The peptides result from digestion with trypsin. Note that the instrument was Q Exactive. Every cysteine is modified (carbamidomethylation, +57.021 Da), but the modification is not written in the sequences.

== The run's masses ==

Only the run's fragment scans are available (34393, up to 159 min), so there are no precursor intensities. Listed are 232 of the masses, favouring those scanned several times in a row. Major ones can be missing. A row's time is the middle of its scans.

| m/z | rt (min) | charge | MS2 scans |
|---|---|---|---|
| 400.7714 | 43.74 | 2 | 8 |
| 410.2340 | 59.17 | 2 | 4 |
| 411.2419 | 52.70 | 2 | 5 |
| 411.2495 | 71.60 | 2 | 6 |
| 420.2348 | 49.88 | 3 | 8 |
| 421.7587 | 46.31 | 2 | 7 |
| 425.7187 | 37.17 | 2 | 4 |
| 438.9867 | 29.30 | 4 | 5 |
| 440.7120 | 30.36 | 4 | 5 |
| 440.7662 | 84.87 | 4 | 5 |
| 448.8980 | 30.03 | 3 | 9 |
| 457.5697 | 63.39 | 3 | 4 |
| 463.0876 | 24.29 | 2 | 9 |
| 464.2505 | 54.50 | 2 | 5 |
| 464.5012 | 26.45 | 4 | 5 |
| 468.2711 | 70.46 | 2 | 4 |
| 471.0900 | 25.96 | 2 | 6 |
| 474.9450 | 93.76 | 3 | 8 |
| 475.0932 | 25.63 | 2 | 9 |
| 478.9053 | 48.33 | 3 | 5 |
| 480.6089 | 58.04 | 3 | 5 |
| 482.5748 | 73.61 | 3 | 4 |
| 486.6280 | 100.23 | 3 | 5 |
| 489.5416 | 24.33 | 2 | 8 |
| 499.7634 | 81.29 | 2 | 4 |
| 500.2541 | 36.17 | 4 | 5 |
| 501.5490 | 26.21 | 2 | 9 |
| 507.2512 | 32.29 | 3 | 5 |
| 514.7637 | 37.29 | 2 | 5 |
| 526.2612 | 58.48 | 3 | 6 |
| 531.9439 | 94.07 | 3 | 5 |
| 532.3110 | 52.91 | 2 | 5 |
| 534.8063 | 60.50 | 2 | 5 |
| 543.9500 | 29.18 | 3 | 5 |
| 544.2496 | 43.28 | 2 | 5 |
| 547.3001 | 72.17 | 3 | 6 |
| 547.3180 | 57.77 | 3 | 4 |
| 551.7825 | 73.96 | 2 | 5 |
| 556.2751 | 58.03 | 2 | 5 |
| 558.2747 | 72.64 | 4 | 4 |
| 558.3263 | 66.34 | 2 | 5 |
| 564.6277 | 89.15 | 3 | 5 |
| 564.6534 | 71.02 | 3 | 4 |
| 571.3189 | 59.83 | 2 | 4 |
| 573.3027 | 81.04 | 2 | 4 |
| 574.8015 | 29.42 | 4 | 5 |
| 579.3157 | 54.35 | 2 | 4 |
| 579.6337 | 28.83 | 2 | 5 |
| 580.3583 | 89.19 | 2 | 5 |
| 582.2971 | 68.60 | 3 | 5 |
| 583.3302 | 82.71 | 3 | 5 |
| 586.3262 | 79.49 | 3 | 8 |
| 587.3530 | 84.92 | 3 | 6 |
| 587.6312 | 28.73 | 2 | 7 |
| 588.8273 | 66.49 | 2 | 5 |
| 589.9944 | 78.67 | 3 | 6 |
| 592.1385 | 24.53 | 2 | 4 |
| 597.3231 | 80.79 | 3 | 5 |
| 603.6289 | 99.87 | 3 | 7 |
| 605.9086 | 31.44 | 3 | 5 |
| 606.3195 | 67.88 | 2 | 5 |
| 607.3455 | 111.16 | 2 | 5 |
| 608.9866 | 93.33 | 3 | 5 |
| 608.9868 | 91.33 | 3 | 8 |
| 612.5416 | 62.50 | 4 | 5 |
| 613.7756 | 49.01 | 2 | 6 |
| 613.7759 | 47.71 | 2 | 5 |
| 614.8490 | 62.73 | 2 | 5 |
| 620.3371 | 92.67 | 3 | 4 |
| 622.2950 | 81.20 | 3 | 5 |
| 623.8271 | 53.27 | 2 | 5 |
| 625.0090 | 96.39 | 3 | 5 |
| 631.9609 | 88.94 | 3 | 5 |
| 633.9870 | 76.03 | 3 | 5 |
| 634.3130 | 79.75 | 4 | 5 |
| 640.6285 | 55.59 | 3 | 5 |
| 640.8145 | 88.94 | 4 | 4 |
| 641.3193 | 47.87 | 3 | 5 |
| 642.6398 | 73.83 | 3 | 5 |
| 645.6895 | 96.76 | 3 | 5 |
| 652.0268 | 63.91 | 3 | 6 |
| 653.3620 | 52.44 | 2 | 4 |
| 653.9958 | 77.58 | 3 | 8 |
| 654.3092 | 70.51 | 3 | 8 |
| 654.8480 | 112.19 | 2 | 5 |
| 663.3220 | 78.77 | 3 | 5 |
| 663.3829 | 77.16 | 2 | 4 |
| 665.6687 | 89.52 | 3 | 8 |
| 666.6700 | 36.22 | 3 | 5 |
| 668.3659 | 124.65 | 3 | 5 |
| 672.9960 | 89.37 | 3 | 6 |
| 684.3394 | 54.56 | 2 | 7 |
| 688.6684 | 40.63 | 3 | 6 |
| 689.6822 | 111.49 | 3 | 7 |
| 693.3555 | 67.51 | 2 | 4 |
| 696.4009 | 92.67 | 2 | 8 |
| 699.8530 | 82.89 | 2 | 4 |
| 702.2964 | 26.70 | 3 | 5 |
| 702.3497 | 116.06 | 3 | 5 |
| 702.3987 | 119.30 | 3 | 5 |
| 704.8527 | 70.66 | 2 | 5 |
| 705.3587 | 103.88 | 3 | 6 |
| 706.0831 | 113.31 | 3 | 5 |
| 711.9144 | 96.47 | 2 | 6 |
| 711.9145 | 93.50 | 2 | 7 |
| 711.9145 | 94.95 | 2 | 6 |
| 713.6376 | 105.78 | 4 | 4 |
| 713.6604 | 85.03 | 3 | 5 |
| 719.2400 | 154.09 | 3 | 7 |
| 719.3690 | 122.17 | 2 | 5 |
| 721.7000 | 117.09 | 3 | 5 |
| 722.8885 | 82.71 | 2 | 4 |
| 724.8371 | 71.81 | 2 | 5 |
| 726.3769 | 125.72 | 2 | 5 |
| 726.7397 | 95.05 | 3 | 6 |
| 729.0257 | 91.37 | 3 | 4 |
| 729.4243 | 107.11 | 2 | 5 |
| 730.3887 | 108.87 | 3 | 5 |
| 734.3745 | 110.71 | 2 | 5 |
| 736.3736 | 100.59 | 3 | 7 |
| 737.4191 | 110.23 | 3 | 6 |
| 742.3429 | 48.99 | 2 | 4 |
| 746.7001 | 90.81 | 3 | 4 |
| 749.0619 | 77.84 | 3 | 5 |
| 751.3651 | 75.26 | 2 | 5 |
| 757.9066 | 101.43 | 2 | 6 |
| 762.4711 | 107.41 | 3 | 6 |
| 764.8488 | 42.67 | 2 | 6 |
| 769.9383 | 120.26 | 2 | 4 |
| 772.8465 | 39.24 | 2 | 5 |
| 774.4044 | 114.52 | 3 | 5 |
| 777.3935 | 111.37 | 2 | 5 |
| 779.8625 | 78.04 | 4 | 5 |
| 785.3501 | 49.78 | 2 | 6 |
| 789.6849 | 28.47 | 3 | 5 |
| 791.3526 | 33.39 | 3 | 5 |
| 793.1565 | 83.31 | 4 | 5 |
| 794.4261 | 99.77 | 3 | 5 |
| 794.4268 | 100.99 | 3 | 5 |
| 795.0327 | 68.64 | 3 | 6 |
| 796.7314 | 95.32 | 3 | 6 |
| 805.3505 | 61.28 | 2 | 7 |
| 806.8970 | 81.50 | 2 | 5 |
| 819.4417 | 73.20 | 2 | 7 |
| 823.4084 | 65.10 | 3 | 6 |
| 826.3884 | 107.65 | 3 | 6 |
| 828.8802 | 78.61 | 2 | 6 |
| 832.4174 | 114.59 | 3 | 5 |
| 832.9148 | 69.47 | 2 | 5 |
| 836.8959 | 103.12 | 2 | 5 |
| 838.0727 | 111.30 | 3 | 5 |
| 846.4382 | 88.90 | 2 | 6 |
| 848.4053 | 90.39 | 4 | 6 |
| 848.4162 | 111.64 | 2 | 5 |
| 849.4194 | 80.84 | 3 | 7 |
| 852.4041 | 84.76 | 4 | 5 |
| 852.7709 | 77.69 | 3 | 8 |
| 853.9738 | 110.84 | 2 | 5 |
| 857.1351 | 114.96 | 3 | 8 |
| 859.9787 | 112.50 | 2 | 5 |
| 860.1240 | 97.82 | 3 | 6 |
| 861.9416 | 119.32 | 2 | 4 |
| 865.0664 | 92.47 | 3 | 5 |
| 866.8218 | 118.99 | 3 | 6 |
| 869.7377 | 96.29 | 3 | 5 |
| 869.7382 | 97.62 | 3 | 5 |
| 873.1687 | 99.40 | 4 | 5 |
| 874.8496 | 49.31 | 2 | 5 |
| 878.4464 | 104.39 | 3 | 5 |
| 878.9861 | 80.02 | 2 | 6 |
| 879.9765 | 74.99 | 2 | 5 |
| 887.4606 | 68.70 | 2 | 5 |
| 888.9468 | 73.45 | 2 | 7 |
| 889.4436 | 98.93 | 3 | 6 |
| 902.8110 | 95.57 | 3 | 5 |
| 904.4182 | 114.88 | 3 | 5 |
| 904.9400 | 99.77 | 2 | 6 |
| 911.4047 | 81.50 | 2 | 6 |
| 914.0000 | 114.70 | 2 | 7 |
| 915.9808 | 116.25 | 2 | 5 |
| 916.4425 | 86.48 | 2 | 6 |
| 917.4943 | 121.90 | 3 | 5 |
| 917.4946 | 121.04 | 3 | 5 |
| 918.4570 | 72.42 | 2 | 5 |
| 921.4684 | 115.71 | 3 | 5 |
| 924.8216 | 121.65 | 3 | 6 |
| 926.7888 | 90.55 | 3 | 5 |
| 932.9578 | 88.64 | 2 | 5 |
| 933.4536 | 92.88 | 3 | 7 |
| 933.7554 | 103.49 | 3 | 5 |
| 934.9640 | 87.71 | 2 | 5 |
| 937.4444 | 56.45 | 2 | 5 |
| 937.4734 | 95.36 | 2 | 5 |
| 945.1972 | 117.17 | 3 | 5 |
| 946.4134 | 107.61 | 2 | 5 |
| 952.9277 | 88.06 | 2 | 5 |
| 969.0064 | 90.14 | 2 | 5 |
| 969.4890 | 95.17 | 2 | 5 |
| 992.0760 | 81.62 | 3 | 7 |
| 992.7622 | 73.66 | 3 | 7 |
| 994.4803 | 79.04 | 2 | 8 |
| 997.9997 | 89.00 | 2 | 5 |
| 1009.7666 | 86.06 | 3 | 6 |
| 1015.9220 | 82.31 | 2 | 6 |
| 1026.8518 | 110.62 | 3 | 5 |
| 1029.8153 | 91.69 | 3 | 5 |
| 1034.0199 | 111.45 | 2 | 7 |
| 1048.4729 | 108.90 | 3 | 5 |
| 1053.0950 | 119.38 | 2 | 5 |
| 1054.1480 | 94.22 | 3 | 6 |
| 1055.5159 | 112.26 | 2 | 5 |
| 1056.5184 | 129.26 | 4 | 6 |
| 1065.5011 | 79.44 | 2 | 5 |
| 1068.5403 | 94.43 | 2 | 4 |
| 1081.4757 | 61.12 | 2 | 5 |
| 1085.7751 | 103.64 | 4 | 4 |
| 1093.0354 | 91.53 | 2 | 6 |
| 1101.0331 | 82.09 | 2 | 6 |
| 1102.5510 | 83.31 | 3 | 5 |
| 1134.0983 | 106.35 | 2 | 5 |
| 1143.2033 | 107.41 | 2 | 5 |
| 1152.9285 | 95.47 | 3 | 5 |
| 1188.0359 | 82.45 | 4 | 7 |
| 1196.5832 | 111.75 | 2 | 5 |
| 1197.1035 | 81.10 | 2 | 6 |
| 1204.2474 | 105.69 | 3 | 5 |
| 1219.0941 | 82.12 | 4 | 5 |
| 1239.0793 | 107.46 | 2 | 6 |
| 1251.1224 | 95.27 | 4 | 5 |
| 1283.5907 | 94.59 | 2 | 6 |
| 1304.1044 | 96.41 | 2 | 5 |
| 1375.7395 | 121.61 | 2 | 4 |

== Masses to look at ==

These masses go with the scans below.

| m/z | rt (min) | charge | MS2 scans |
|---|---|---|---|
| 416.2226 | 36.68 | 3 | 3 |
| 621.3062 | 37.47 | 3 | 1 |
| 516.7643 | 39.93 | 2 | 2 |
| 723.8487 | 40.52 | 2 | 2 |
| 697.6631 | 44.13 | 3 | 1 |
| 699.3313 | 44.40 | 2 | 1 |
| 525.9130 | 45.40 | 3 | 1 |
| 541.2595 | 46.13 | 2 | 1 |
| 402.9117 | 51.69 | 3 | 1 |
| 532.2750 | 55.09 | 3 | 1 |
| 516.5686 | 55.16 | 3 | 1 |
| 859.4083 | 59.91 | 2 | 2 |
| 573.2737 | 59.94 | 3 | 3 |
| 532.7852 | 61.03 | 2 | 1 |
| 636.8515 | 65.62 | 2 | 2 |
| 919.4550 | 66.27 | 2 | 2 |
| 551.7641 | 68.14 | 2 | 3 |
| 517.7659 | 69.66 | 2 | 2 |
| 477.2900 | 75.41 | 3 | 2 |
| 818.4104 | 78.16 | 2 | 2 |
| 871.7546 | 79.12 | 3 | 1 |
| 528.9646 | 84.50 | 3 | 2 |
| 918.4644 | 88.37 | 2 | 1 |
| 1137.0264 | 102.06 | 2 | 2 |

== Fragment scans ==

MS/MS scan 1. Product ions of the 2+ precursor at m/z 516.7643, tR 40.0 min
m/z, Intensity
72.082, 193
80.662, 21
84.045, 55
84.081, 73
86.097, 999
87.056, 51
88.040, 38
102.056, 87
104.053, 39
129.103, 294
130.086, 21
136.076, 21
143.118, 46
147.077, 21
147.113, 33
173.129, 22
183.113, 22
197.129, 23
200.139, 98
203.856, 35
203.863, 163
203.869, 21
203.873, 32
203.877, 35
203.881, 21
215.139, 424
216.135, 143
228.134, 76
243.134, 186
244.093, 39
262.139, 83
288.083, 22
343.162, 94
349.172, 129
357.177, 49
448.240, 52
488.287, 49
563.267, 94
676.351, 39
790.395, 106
Fragment annotation: 72.082 immonium V, 84.045 immonium E-H2O, 84.081 immonium K-NH3, 86.097 immonium L/I, 87.056 immonium N, 88.040 immonium D, 102.056 immonium E, 200.139 int NI-CO, 215.139 a_2, 216.135 int SK, 228.134 int NI, 243.134 b_2, 244.093 int EN, 262.139 y_2, 343.162 int NID, 349.172 y_3, 357.177 b_3, 448.240 y_4, 563.267 y_5, 676.351 y_6, 790.395 y_7
Peptide call: LENIDVSKD (99%)

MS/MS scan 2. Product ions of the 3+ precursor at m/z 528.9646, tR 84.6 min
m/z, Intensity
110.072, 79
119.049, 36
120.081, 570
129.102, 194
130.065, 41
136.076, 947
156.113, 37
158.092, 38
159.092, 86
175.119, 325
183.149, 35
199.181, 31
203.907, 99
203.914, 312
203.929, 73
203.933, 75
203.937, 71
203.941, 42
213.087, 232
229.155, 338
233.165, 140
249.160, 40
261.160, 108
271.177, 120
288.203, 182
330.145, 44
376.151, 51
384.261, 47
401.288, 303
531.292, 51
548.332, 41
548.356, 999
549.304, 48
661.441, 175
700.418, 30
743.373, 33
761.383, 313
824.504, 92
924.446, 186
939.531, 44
Fragment annotation: 120.081 immonium F, 136.076 immonium Y, 158.092 y_1-NH3, 175.119 y_1, 213.087 int PD, 233.165 int IF-CO, 261.160 int IF, 271.177 y_2-NH3, 288.203 y_2, 376.151 int PDY, 384.261 y_3-NH3, 401.288 y_3, 531.292 b_5-H2O, 548.356 y_4, 549.304 b_5, 661.441 y_5, 743.373 b_7-H2O, 761.383 b_7, 824.504 y_6, 924.446 b_8, 939.531 y_7
Peptide call: KVGYTPDYIFLLR (99%)

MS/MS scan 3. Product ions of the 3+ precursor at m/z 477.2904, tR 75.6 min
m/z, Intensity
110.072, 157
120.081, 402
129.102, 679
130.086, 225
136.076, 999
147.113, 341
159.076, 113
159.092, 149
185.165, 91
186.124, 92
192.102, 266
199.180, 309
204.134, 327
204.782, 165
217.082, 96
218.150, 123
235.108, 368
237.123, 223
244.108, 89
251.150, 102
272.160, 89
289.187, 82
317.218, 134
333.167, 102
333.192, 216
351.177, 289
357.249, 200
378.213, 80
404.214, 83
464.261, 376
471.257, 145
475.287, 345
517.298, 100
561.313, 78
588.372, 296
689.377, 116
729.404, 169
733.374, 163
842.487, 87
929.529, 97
Fragment annotation: 110.072 immonium H, 129.102 y_1-H2O, 130.086 y_1-NH3, 147.113 y_1, 186.124 a_2, 204.134 y_2, 272.160 int LGT, 317.218 y_3, 333.167 b_3-H2O, 351.177 b_3, 464.261 b_4, 475.287 y_5, 561.313 b_5, 588.372 y_6, 729.404 b_7, 842.487 b_8
Peptide call: NVHLPPALLGTLGK (99%)

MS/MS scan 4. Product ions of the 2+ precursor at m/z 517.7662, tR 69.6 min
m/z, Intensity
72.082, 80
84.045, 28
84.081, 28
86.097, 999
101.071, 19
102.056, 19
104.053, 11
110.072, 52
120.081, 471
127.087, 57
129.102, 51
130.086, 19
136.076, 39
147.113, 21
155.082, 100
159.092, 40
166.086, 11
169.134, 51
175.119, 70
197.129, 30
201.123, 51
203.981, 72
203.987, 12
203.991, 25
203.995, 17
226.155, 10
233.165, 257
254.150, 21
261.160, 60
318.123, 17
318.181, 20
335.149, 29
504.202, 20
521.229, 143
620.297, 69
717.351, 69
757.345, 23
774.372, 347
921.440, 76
Fragment annotation: 72.082 immonium V, 86.097 immonium L/I, 120.081 immonium F, 127.087 int GP-CO, 155.082 int GP, 159.092 immonium W, 169.134 int PV-CO, 175.119 y_1, 197.129 int PV, 233.165 a_2, 254.150 int GPV, 261.160 b_2, 318.123 y_2-NH3, 318.181 b_3, 335.149 y_2, 504.202 y_3-NH3, 521.229 y_3, 620.297 y_4, 717.351 y_5, 757.345 y_6-NH3, 774.372 y_6, 921.440 y_7
Peptide call: IFGPVWCR (99%)

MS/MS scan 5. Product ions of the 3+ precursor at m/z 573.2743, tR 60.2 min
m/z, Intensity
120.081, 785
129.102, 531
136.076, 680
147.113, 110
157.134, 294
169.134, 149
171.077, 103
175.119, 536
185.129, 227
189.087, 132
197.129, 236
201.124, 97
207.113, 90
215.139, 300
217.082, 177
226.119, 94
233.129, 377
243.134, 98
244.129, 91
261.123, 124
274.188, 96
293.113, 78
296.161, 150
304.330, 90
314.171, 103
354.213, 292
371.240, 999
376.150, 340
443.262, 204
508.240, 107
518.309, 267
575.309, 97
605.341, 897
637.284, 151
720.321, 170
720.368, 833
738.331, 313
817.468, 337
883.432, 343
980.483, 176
Fragment annotation: 120.081 immonium F, 136.076 immonium Y, 169.134 int PV-CO, 175.119 y_1, 189.087 a_2, 197.129 int PV, 217.082 b_2, 233.129 int PY-CO, 244.129 int DK, 261.123 int PY, 274.188 y_2, 293.113 int YE, 354.213 y_3-NH3, 371.240 y_3, 376.150 int PYD, 508.240 b_4, 518.309 y_4, 605.341 y_5, 637.284 b_5, 720.321 b_6-H2O, 720.368 y_6, 738.331 b_6, 883.432 y_7, 980.483 y_8
Peptide call: TDKYETPYDSFPVR (99%)

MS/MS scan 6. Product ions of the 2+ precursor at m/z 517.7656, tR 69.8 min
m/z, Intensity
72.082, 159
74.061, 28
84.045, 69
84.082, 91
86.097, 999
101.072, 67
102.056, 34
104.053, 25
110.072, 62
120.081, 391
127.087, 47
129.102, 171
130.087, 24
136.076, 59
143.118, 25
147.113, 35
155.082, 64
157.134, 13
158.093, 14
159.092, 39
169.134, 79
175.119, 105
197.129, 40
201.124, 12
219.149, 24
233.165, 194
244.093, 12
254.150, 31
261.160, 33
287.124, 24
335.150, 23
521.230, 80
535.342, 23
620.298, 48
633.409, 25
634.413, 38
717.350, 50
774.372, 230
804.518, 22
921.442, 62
Same precursor as scan 4 and at about the same time. Shared peaks include scan 4's b_2, y_1, y_2, y_3, y_4, y_5, y_6 and y_7.
Fragment annotation: 72.082 immonium V, 86.097 immonium L/I, 120.081 immonium F, 127.087 int GP-CO, 155.082 int GP, 158.093 y_1-NH3, 159.092 immonium W, 169.134 int PV-CO, 175.119 y_1, 197.129 int PV, 233.165 a_2, 254.150 int GPV, 261.160 b_2, 335.150 y_2, 521.230 y_3, 620.298 y_4, 717.350 y_5, 774.372 y_6, 921.442 y_7
Peptide call: IFGPVWCR (99%)

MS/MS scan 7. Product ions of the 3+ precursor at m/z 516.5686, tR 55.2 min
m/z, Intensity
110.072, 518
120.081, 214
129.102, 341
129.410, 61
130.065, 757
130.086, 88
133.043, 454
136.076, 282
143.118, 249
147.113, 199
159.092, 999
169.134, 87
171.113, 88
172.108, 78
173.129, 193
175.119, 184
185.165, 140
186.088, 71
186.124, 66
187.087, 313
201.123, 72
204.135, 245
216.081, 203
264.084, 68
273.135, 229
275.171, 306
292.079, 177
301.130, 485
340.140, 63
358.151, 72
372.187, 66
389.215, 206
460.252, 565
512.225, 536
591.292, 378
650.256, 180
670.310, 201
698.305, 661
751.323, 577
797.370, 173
Fragment annotation: 110.072 immonium H, 129.102 y_1-H2O, 130.086 y_1-NH3, 133.043 immonium C(cam), 136.076 immonium Y, 147.113 y_1, 159.092 immonium W, 186.088 int AN, 186.124 y_2-H2O, 204.135 y_2, 264.084 int CM-CO, 273.135 a_2, 275.171 y_3, 292.079 int CM, 301.130 b_2, 340.140 b_3-H2O, 358.151 b_3, 372.187 y_4-NH3, 389.215 y_4, 460.252 y_5, 512.225 b_5, 591.292 y_6, 670.310 a_6, 698.305 b_6, 751.323 y_7, 797.370 b_7
Peptide call: HYGPGWVCMANAGK (99%)

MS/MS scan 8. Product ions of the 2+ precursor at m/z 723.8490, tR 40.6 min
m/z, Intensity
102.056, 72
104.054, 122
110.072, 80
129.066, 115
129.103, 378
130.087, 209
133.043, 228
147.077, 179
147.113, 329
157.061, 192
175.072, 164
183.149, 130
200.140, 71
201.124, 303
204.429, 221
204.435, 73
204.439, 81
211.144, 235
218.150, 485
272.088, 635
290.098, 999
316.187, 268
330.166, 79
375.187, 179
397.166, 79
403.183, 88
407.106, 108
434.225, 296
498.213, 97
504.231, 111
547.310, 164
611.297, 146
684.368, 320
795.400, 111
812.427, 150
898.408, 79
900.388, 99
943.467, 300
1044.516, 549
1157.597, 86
Fragment annotation: -
Peptide call: none found

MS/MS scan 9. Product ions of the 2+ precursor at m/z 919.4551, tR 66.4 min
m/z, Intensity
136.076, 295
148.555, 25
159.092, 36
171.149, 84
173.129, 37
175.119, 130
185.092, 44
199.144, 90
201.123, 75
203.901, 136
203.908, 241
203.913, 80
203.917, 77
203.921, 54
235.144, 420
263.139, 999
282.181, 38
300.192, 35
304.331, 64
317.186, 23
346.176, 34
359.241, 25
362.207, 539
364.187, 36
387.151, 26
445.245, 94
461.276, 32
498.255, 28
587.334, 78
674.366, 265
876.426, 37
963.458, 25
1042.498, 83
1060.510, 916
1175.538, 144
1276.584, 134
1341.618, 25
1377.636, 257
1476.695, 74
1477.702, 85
Fragment annotation: 136.076 immonium Y, 171.149 int VV-CO, 173.129 int VT-CO, 175.119 y_1, 185.092 int PS, 199.144 int VV, 201.123 int VT, 235.144 a_2, 263.139 b_2, 282.181 int VVT-H2O, 300.192 int VVT, 359.241 y_3, 362.207 b_3, 387.151 int DPSS, 461.276 b_4, 587.334 y_5, 674.366 y_6, 876.426 y_8, 963.458 y_9, 1042.498 y_10-H2O, 1060.510 y_10, 1175.538 y_11, 1276.584 y_12, 1377.636 y_13, 1476.695 y_14, 1477.702 y_14+i
Peptide call: VYVVTTDPSSDSPMALR (99%)

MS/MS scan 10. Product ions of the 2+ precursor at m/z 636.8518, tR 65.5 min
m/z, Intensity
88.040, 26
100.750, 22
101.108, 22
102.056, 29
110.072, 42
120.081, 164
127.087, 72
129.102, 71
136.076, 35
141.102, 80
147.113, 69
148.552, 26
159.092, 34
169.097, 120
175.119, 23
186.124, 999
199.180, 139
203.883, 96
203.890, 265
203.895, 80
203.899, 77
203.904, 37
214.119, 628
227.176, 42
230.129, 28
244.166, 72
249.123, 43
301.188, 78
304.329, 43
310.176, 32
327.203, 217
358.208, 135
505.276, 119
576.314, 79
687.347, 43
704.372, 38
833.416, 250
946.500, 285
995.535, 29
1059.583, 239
Fragment annotation: 101.108 immonium K, 102.056 immonium E, 120.081 immonium F, 129.102 y_1-H2O, 147.113 y_1, 186.124 a_2, 199.180 int II-CO, 214.119 b_2, 227.176 int II, 244.166 y_2, 301.188 y_3, 310.176 b_3-NH3, 327.203 b_3, 358.208 y_4, 505.276 y_5, 576.314 y_6, 687.347 y_7-NH3, 704.372 y_7, 833.416 y_8, 946.500 y_9, 1059.583 y_10
Peptide call: NVIIEQAFGGPK (99%)

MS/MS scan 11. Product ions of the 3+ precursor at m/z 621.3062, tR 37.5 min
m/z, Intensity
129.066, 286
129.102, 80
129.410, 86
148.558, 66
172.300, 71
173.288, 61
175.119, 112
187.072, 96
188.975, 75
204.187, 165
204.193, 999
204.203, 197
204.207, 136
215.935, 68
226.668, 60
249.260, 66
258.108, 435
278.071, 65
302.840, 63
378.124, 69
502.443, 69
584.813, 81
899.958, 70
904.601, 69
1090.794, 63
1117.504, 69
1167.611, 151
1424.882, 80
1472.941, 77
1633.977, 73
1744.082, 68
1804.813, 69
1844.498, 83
Fragment annotation: -
Peptide call: unassigned

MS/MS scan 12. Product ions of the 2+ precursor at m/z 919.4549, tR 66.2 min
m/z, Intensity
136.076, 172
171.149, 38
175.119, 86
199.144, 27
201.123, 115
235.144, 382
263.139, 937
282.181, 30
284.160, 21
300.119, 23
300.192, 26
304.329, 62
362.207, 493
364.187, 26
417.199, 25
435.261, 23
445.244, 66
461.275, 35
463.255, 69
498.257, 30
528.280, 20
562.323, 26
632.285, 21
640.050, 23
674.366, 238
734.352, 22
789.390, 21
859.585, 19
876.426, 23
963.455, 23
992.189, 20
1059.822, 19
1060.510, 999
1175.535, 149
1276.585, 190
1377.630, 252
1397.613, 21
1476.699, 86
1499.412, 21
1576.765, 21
The same precursor as scan 9 and at about the same time. Shared peaks include that scan's y_6, y_8, y_9, y_10, y_11, y_12, y_13 and y_14.
Fragment annotation: 136.076 immonium Y, 171.149 int VV-CO, 175.119 y_1, 199.144 int VV, 201.123 int VT, 235.144 a_2, 263.139 b_2, 282.181 int VVT-H2O, 300.119 int DPS, 300.192 int VVT, 362.207 b_3, 417.199 int VTTD, 461.275 b_4, 463.255 int YVVT, 562.323 b_5, 674.366 y_6, 789.390 y_7, 876.426 y_8, 963.455 y_9, 1060.510 y_10, 1175.535 y_11, 1276.585 y_12, 1377.630 y_13, 1476.699 y_14
Peptide call: VYVVTTDPSSDSPMALR (99%)

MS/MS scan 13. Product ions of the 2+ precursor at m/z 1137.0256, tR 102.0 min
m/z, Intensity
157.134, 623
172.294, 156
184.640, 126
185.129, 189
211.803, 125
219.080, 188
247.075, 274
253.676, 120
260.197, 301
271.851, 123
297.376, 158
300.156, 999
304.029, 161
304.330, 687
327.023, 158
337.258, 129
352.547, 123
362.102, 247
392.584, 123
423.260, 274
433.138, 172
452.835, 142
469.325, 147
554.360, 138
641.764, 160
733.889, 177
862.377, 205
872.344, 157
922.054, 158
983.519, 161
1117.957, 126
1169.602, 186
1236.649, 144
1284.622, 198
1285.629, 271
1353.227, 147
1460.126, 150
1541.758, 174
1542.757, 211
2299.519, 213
Fragment annotation: 157.134 a_2, 185.129 b_2, 260.197 y_2, 300.156 b_3, 362.102 int DMD, 423.260 y_3, 433.138 int DMDA, 872.344 b_9-H2O, 983.519 y_8, 1169.602 y_9, 1284.622 y_10, 1285.629 y_10+i, 1541.758 y_13, 1542.757 y_13+i
Peptide call: AIDMDADGTVDWNEFAVYLK (90%)

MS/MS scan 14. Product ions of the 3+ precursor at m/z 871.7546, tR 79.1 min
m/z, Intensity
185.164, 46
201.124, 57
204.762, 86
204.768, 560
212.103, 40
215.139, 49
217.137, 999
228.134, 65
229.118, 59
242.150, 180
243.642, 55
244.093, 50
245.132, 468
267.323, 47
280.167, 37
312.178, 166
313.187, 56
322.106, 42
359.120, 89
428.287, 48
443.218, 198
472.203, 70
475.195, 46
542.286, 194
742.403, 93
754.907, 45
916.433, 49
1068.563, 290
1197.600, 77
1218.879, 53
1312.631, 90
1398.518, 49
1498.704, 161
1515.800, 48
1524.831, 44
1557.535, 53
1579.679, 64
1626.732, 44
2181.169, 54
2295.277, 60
Fragment annotation: 201.124 int TV, 217.137 a_2, 228.134 int IN, 229.118 int DL, 242.150 int LQ, 244.093 int NE, 245.132 b_2, 312.178 y_2, 313.187 int LQA, 359.120 int NED, 443.218 y_3, 472.203 int INED, 542.286 y_4, 742.403 y_6, 1068.563 y_9, 1197.600 y_10, 1312.631 y_11, 1498.704 y_12
Peptide call: MIINEDLQASWDEPTQTVVMHR (90%)

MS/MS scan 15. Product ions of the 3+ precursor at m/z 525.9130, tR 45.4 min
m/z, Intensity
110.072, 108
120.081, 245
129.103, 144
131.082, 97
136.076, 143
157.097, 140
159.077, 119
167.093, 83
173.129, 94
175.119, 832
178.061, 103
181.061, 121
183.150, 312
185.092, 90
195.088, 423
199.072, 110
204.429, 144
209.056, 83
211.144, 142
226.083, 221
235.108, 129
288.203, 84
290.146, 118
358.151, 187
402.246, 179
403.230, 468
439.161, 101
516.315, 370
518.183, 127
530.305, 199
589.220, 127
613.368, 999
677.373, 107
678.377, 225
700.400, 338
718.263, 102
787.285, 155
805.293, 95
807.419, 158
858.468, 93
Fragment annotation: 110.072 immonium H, 131.082 int SA-CO, 136.076 immonium Y, 157.097 int SP-CO, 159.077 int SA, 167.093 a_2, 175.119 y_1, 183.150 int PI-CO, 185.092 int SP, 195.088 b_2, 211.144 int PI, 290.146 y_2, 358.151 b_3, 403.230 y_3, 516.315 y_4, 518.183 b_4, 589.220 b_5, 613.368 y_5, 700.400 y_6, 718.263 b_6, 787.285 b_7-H2O, 805.293 b_7, 858.468 y_8
Peptide call: GHYCAESASPILDR (99%)

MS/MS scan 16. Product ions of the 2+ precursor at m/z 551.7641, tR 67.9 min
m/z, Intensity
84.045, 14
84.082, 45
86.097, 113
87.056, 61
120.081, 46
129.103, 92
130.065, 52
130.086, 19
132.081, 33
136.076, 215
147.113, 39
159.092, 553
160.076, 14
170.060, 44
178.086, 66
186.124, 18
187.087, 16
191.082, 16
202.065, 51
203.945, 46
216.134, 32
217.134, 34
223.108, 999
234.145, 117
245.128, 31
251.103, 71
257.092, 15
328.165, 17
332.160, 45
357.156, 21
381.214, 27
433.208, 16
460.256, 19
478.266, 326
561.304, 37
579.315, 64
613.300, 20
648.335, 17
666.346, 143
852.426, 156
Fragment annotation: 84.082 immonium K-NH3, 120.081 immonium F, 129.103 y_1-H2O, 130.086 y_1-NH3, 136.076 immonium Y, 147.113 y_1, 159.092 immonium W, 216.134 y_2-H2O, 217.134 int PF-CO, 223.108 a_2, 234.145 y_2, 245.128 int PF, 251.103 b_2, 332.160 int PFS, 381.214 y_3, 433.208 int STPF, 460.256 y_4-H2O, 478.266 y_4, 561.304 y_5-H2O, 579.315 y_5, 648.335 y_6-H2O, 666.346 y_6, 852.426 y_7
Peptide call: SYWSTPFSK (99%)

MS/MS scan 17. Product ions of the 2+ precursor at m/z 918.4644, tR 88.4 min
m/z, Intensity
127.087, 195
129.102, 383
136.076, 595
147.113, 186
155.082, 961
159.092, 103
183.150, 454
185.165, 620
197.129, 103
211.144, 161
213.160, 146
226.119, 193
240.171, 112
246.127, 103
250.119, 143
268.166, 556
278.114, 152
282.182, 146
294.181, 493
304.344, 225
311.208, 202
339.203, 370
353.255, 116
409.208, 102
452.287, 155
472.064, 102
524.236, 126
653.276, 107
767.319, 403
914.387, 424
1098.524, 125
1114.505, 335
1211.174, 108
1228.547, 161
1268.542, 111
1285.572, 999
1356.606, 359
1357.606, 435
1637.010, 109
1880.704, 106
Fragment annotation: 127.087 int GP-CO, 129.102 y_1-H2O, 147.113 y_1, 155.082 int GP, 183.150 int PL-CO, 185.165 a_2, 211.144 int PL, 213.160 b_2, 268.166 int LGP, 282.182 int PLA, 294.181 y_2, 339.203 int GPLA, 409.208 y_3, 524.236 y_4, 653.276 y_5, 767.319 y_6, 914.387 y_7, 1114.505 y_9, 1228.547 y_10, 1268.542 y_11-NH3, 1285.572 y_11, 1356.606 y_12, 1357.606 y_12+i
Peptide call: VLGPLAGNSLFNEDDFK (99%)

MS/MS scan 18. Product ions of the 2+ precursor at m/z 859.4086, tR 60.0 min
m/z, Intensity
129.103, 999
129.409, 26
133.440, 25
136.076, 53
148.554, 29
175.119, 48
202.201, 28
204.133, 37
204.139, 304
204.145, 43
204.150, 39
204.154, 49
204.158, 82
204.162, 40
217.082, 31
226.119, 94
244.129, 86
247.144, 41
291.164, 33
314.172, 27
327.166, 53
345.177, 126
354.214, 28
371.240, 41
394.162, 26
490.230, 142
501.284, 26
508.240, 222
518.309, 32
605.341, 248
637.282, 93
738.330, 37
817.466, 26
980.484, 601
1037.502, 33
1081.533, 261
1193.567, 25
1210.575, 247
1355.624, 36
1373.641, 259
Same neutral mass as scan 5, in a different charge state and at about the same time. The peaks in common include that scan's b_4, b_5, b_6, y_1, y_3, y_4, y_5 and y_8.
Fragment annotation: 136.076 immonium Y, 175.119 y_1, 217.082 b_2, 244.129 int DK, 327.166 b_3-H2O, 345.177 b_3, 354.214 y_3-NH3, 371.240 y_3, 394.162 int YET, 490.230 b_4-H2O, 501.284 y_4-NH3, 508.240 b_4, 518.309 y_4, 605.341 y_5, 637.282 b_5, 738.330 b_6, 980.484 y_8, 1081.533 y_9, 1210.575 y_10, 1355.624 y_11-H2O, 1373.641 y_11
Peptide call: TDKYETPYDSFPVR (99%)

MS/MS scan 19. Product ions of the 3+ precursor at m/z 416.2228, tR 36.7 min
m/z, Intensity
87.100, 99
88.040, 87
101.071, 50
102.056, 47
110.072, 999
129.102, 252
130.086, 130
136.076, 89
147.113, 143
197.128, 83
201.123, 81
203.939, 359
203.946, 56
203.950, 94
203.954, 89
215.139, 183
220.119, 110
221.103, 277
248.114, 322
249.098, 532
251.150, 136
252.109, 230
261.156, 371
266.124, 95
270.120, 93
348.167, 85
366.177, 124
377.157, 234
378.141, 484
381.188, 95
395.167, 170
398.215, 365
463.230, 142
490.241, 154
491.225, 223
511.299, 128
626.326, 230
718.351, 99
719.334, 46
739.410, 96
Fragment annotation: 88.040 immonium D, 101.071 a_1, 102.056 immonium E, 110.072 immonium H, 129.102 y_1-H2O, 130.086 y_1-NH3, 147.113 y_1, 248.114 b_2-H2O, 249.098 b_2-NH3, 251.150 int LH, 252.109 int HN, 261.156 y_2, 266.124 b_2, 366.177 int DLH, 377.157 b_3-H2O, 378.141 b_3-NH3, 381.188 y_3-NH3, 395.167 b_3, 398.215 y_3, 490.241 b_4-H2O, 491.225 b_4-NH3, 511.299 y_4, 626.326 y_5, 718.351 b_6-H2O, 719.334 b_6-NH3, 739.410 y_6
Peptide call: QHEILDLHNK (99%)

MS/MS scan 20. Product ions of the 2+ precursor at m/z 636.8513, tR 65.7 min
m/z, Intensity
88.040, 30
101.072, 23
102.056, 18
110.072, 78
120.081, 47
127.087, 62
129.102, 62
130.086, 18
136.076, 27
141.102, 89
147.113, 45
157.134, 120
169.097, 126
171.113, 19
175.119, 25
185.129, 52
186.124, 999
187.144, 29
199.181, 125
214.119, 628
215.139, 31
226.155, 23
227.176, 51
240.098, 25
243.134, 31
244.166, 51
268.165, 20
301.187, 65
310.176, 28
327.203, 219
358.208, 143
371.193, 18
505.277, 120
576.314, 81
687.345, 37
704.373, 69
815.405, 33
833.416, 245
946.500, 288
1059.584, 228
Same precursor as scan 10 and at about the same time. Shared peaks include that scan's y_3, y_4, y_5, y_6, y_7, y_8, y_9 and y_10.
Fragment annotation: 101.072 immonium Q, 102.056 immonium E, 120.081 immonium F, 129.102 y_1-H2O, 130.086 y_1-NH3, 147.113 y_1, 186.124 a_2, 199.181 int II-CO, 214.119 b_2, 215.139 int IE-CO, 226.155 y_2-H2O, 227.176 int II, 243.134 int IE, 244.166 y_2, 301.187 y_3, 310.176 b_3-NH3, 327.203 b_3, 358.208 y_4, 371.193 int IEQ, 505.277 y_5, 576.314 y_6, 687.345 y_7-NH3, 704.373 y_7, 815.405 y_8-H2O, 833.416 y_8, 946.500 y_9, 1059.584 y_10
Peptide call: NVIIEQAFGGPK (99%)

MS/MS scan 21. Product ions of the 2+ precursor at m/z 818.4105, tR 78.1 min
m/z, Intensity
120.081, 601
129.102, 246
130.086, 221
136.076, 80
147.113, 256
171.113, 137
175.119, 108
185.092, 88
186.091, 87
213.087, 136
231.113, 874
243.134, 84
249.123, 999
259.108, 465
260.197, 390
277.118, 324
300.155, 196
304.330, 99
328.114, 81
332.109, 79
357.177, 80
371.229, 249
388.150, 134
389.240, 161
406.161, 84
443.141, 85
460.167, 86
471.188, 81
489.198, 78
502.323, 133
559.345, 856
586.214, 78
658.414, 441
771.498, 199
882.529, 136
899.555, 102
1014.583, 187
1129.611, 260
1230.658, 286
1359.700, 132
Fragment annotation: 120.081 immonium F, 129.102 y_1-H2O, 130.086 y_1-NH3, 147.113 y_1, 171.113 int GL, 243.134 int LE, 249.123 a_2, 259.108 b_2-H2O, 260.197 y_2, 277.118 b_2, 300.155 int GLE, 332.109 int TDD, 357.177 int DQL, 371.229 y_3-H2O, 388.150 b_3-H2O, 389.240 y_3, 406.161 b_3, 460.167 int TDDQ, 489.198 b_4-H2O, 502.323 y_4, 559.345 y_5, 658.414 y_6, 771.498 y_7, 882.529 y_8-NH3, 899.555 y_8, 1014.583 y_9, 1129.611 y_10, 1230.658 y_11, 1359.700 y_12
Peptide call: EFETDDQLVGLELK (99%)

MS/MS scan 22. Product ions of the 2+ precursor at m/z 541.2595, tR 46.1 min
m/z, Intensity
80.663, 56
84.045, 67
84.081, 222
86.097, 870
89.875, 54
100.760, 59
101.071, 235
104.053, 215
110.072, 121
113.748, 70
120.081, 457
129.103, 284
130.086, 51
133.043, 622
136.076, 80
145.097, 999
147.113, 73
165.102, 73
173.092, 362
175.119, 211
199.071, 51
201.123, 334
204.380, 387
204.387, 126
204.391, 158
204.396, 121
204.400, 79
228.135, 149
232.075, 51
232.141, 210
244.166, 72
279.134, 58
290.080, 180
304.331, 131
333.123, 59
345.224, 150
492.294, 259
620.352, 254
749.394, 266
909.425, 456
Fragment annotation: 84.045 immonium E-H2O, 86.097 immonium L/I, 101.071 immonium Q, 120.081 immonium F, 133.043 immonium C(cam), 145.097 a_2, 173.092 b_2, 175.119 y_1, 232.075 int AC, 232.141 y_2, 290.080 int CE, 333.123 b_3, 345.224 y_3, 492.294 y_4, 620.352 y_5, 749.394 y_6, 909.425 y_7
Peptide call: TACEQFLGR (99%)

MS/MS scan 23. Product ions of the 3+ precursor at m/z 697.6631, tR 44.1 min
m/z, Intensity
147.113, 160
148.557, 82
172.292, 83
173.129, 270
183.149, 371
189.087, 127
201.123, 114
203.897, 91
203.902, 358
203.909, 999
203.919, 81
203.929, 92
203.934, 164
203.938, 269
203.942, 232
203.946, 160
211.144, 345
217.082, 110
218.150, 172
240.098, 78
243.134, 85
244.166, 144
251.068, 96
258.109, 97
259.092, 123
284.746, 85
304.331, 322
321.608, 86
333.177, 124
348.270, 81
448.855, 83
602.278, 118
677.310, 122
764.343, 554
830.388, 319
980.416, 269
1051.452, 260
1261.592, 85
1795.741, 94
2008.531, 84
Fragment annotation: 147.113 y_1, 173.129 a_2, 201.123 b_2, 218.150 y_2, 333.177 y_3, 602.278 b_6, 677.310 y_6, 764.343 y_7, 830.388 b_8, 980.416 y_9, 1051.452 y_10, 1261.592 y_12
Peptide call: VTSGEQVEPLASESSEQDAK (99%)

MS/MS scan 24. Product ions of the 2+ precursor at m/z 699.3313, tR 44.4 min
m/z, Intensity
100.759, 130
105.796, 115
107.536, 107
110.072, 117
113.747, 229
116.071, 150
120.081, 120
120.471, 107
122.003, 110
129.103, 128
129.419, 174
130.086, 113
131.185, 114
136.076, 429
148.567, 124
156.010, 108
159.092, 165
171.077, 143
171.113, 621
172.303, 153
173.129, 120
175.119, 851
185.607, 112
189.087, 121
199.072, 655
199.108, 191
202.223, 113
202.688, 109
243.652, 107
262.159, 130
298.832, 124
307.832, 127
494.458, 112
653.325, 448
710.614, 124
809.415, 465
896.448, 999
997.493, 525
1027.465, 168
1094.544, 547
Fragment annotation: 136.076 immonium Y, 171.113 int PT-CO, 175.119 y_1, 189.087 a_2, 199.072 b_2-H2O, 199.108 int PT, 653.325 y_5, 809.415 y_7, 896.448 y_8, 997.493 y_9, 1094.544 y_10
Peptide call: DTSPTSGVTYVDR (98%)

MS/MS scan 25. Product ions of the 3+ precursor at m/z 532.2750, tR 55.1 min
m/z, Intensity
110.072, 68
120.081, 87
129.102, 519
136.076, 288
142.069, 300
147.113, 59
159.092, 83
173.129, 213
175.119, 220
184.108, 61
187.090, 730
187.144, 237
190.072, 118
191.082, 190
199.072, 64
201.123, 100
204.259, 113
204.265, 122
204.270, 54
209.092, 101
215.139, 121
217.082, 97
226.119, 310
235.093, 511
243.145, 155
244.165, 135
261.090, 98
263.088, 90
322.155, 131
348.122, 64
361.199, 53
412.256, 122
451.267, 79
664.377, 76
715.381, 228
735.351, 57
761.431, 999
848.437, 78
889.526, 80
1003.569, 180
Fragment annotation: 136.076 immonium Y, 175.119 y_1, 235.093 a_2, 263.088 b_2, 348.122 int MES, 451.267 y_3, 664.377 y_5, 761.431 y_6, 889.526 y_7, 1003.569 y_8
Peptide call: MMESINKPNVYIR (99%)

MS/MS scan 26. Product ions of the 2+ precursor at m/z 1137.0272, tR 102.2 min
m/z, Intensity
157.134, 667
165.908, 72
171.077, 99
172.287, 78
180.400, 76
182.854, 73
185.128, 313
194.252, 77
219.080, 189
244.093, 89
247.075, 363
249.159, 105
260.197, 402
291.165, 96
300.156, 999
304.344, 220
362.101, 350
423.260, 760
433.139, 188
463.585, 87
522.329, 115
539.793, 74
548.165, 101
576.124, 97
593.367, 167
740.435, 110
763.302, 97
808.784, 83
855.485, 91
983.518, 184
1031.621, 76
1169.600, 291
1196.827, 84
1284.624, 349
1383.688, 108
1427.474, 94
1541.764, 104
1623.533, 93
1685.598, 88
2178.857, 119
The same precursor as scan 13 and at about the same time. Recurring here: that scan's b_2, b_3, y_2, y_3, y_8, y_9, y_10 and y_13.
Fragment annotation: 157.134 a_2, 185.128 b_2, 219.080 int DM-CO, 244.093 int NE, 247.075 int DM, 260.197 y_2, 300.156 b_3, 362.101 int DMD, 423.260 y_3, 433.139 int DMDA, 522.329 y_4, 593.367 y_5, 740.435 y_6, 983.518 y_8, 1169.600 y_9, 1284.624 y_10, 1383.688 y_11, 1541.764 y_13
Peptide call: AIDMDADGTVDWNEFAVYLK (99%)

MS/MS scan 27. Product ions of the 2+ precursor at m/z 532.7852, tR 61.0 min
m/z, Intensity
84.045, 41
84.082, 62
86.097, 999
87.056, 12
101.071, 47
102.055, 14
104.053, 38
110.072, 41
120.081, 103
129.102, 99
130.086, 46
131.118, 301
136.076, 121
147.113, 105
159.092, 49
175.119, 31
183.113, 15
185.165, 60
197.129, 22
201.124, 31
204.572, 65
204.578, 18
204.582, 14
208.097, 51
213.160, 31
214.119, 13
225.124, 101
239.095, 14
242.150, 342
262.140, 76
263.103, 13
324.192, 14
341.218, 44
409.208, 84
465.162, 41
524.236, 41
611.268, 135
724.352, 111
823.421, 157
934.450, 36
Fragment annotation: 84.045 immonium Q-NH3, 84.082 immonium K-NH3, 86.097 immonium L/I, 101.071 immonium Q, 120.081 immonium F, 129.102 y_1-H2O, 130.086 y_1-NH3, 147.113 y_1, 183.113 int IS-H2O, 185.165 int VI-CO, 201.124 int IS, 213.160 int VI, 225.124 b_2-NH3, 242.150 b_2, 262.140 y_2, 263.103 int DF, 324.192 b_3-NH3, 341.218 b_3, 409.208 y_3, 465.162 int SDFD, 524.236 y_4, 611.268 y_5, 724.352 y_6, 823.421 y_7, 934.450 y_8-NH3
Peptide call: LQVISDFDK (99%)

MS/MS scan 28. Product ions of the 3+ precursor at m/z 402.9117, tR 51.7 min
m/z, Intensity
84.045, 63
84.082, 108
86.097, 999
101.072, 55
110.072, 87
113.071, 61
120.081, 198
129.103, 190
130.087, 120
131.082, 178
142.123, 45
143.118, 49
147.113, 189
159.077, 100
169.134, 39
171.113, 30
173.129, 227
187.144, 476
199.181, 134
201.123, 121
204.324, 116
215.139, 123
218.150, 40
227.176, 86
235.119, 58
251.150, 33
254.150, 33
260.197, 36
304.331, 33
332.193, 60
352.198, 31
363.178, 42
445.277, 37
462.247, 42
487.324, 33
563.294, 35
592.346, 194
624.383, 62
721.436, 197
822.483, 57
Fragment annotation: 84.045 immonium Q-NH3, 84.082 immonium K-NH3, 86.097 immonium L/I, 101.072 immonium Q, 110.072 immonium H, 129.103 y_1-H2O, 130.087 y_1-NH3, 131.082 a_2, 147.113 y_1, 159.077 b_2, 173.129 int SL-CO, 187.144 int LT-CO, 199.181 int LL-CO, 201.123 int SL, 215.139 int LT, 227.176 int LL, 235.119 int PH, 254.150 b_3-H2O, 260.197 y_2, 363.178 int PHQ, 462.247 int PHQV, 487.324 y_4, 624.383 y_5, 721.436 y_6, 822.483 y_7
Peptide call: ASLLTPHQVLK (99%)

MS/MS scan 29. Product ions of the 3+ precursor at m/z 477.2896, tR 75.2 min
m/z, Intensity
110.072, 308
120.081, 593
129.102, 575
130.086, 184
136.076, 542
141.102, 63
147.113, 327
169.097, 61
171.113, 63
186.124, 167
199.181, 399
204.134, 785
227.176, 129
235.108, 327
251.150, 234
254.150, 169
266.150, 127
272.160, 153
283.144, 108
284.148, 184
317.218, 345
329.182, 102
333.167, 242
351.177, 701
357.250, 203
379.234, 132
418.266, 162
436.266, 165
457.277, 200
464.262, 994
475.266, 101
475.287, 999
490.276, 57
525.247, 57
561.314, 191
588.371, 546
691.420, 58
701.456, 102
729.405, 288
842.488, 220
The same precursor as scan 3 and at about the same time. Recurring here: that scan's b_5, b_7, b_8, y_1, y_2, y_3, y_5 and y_6.
Fragment annotation: 110.072 immonium H, 129.102 y_1-H2O, 130.086 y_1-NH3, 141.102 int PA-CO, 147.113 y_1, 169.097 int PA, 171.113 int LG, 186.124 a_2, 199.181 int LL-CO, 204.134 y_2, 227.176 int LL, 251.150 int HL, 254.150 int LGT-H2O, 266.150 int PPA, 272.160 int LGT, 317.218 y_3, 329.182 int GTLG, 333.167 b_3-H2O, 351.177 b_3, 379.234 int LPPA, 418.266 y_4, 436.266 a_4, 457.277 y_5-H2O, 464.262 b_4, 475.287 y_5, 561.314 b_5, 588.371 y_6, 701.456 y_7, 729.405 b_7, 842.488 b_8
Peptide call: NVHLPPALLGTLGK (99%)

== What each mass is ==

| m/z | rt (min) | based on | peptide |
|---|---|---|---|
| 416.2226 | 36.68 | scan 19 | QHEILDLHNK |
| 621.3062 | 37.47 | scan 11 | unassigned |
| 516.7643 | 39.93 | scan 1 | LENIDVSKD |
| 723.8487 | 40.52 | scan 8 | unassigned |
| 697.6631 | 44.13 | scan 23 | VTSGEQVEPLASESSEQDAK |
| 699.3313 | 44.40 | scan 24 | DTSPTSGVTYVDR |
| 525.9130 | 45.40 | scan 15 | GHYCAESASPILDR |
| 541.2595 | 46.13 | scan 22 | TACEQFLGR |
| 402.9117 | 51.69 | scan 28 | ASLLTPHQVLK |
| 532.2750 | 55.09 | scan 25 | MMESINKPNVYIR |
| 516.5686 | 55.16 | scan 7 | HYGPGWVCMANAGK |
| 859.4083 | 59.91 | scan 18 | TDKYETPYDSFPVR |
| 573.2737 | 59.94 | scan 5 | TDKYETPYDSFPVR |
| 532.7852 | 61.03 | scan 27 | LQVISDFDK |
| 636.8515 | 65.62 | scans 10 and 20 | NVIIEQAFGGPK |
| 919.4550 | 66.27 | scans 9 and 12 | VYVVTTDPSSDSPMALR |
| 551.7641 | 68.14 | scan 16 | SYWSTPFSK |
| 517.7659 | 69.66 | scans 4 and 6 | IFGPVWCR |
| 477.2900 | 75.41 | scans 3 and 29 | NVHLPPALLGTLGK |
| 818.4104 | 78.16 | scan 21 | EFETDDQLVGLELK |
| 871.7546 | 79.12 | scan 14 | MIINEDLQASWDEPTQTVVMHR |
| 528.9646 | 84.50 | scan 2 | KVGYTPDYIFLLR |
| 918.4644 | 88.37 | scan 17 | VLGPLAGNSLFNEDDFK |
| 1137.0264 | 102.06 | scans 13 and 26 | AIDMDADGTVDWNEFAVYLK |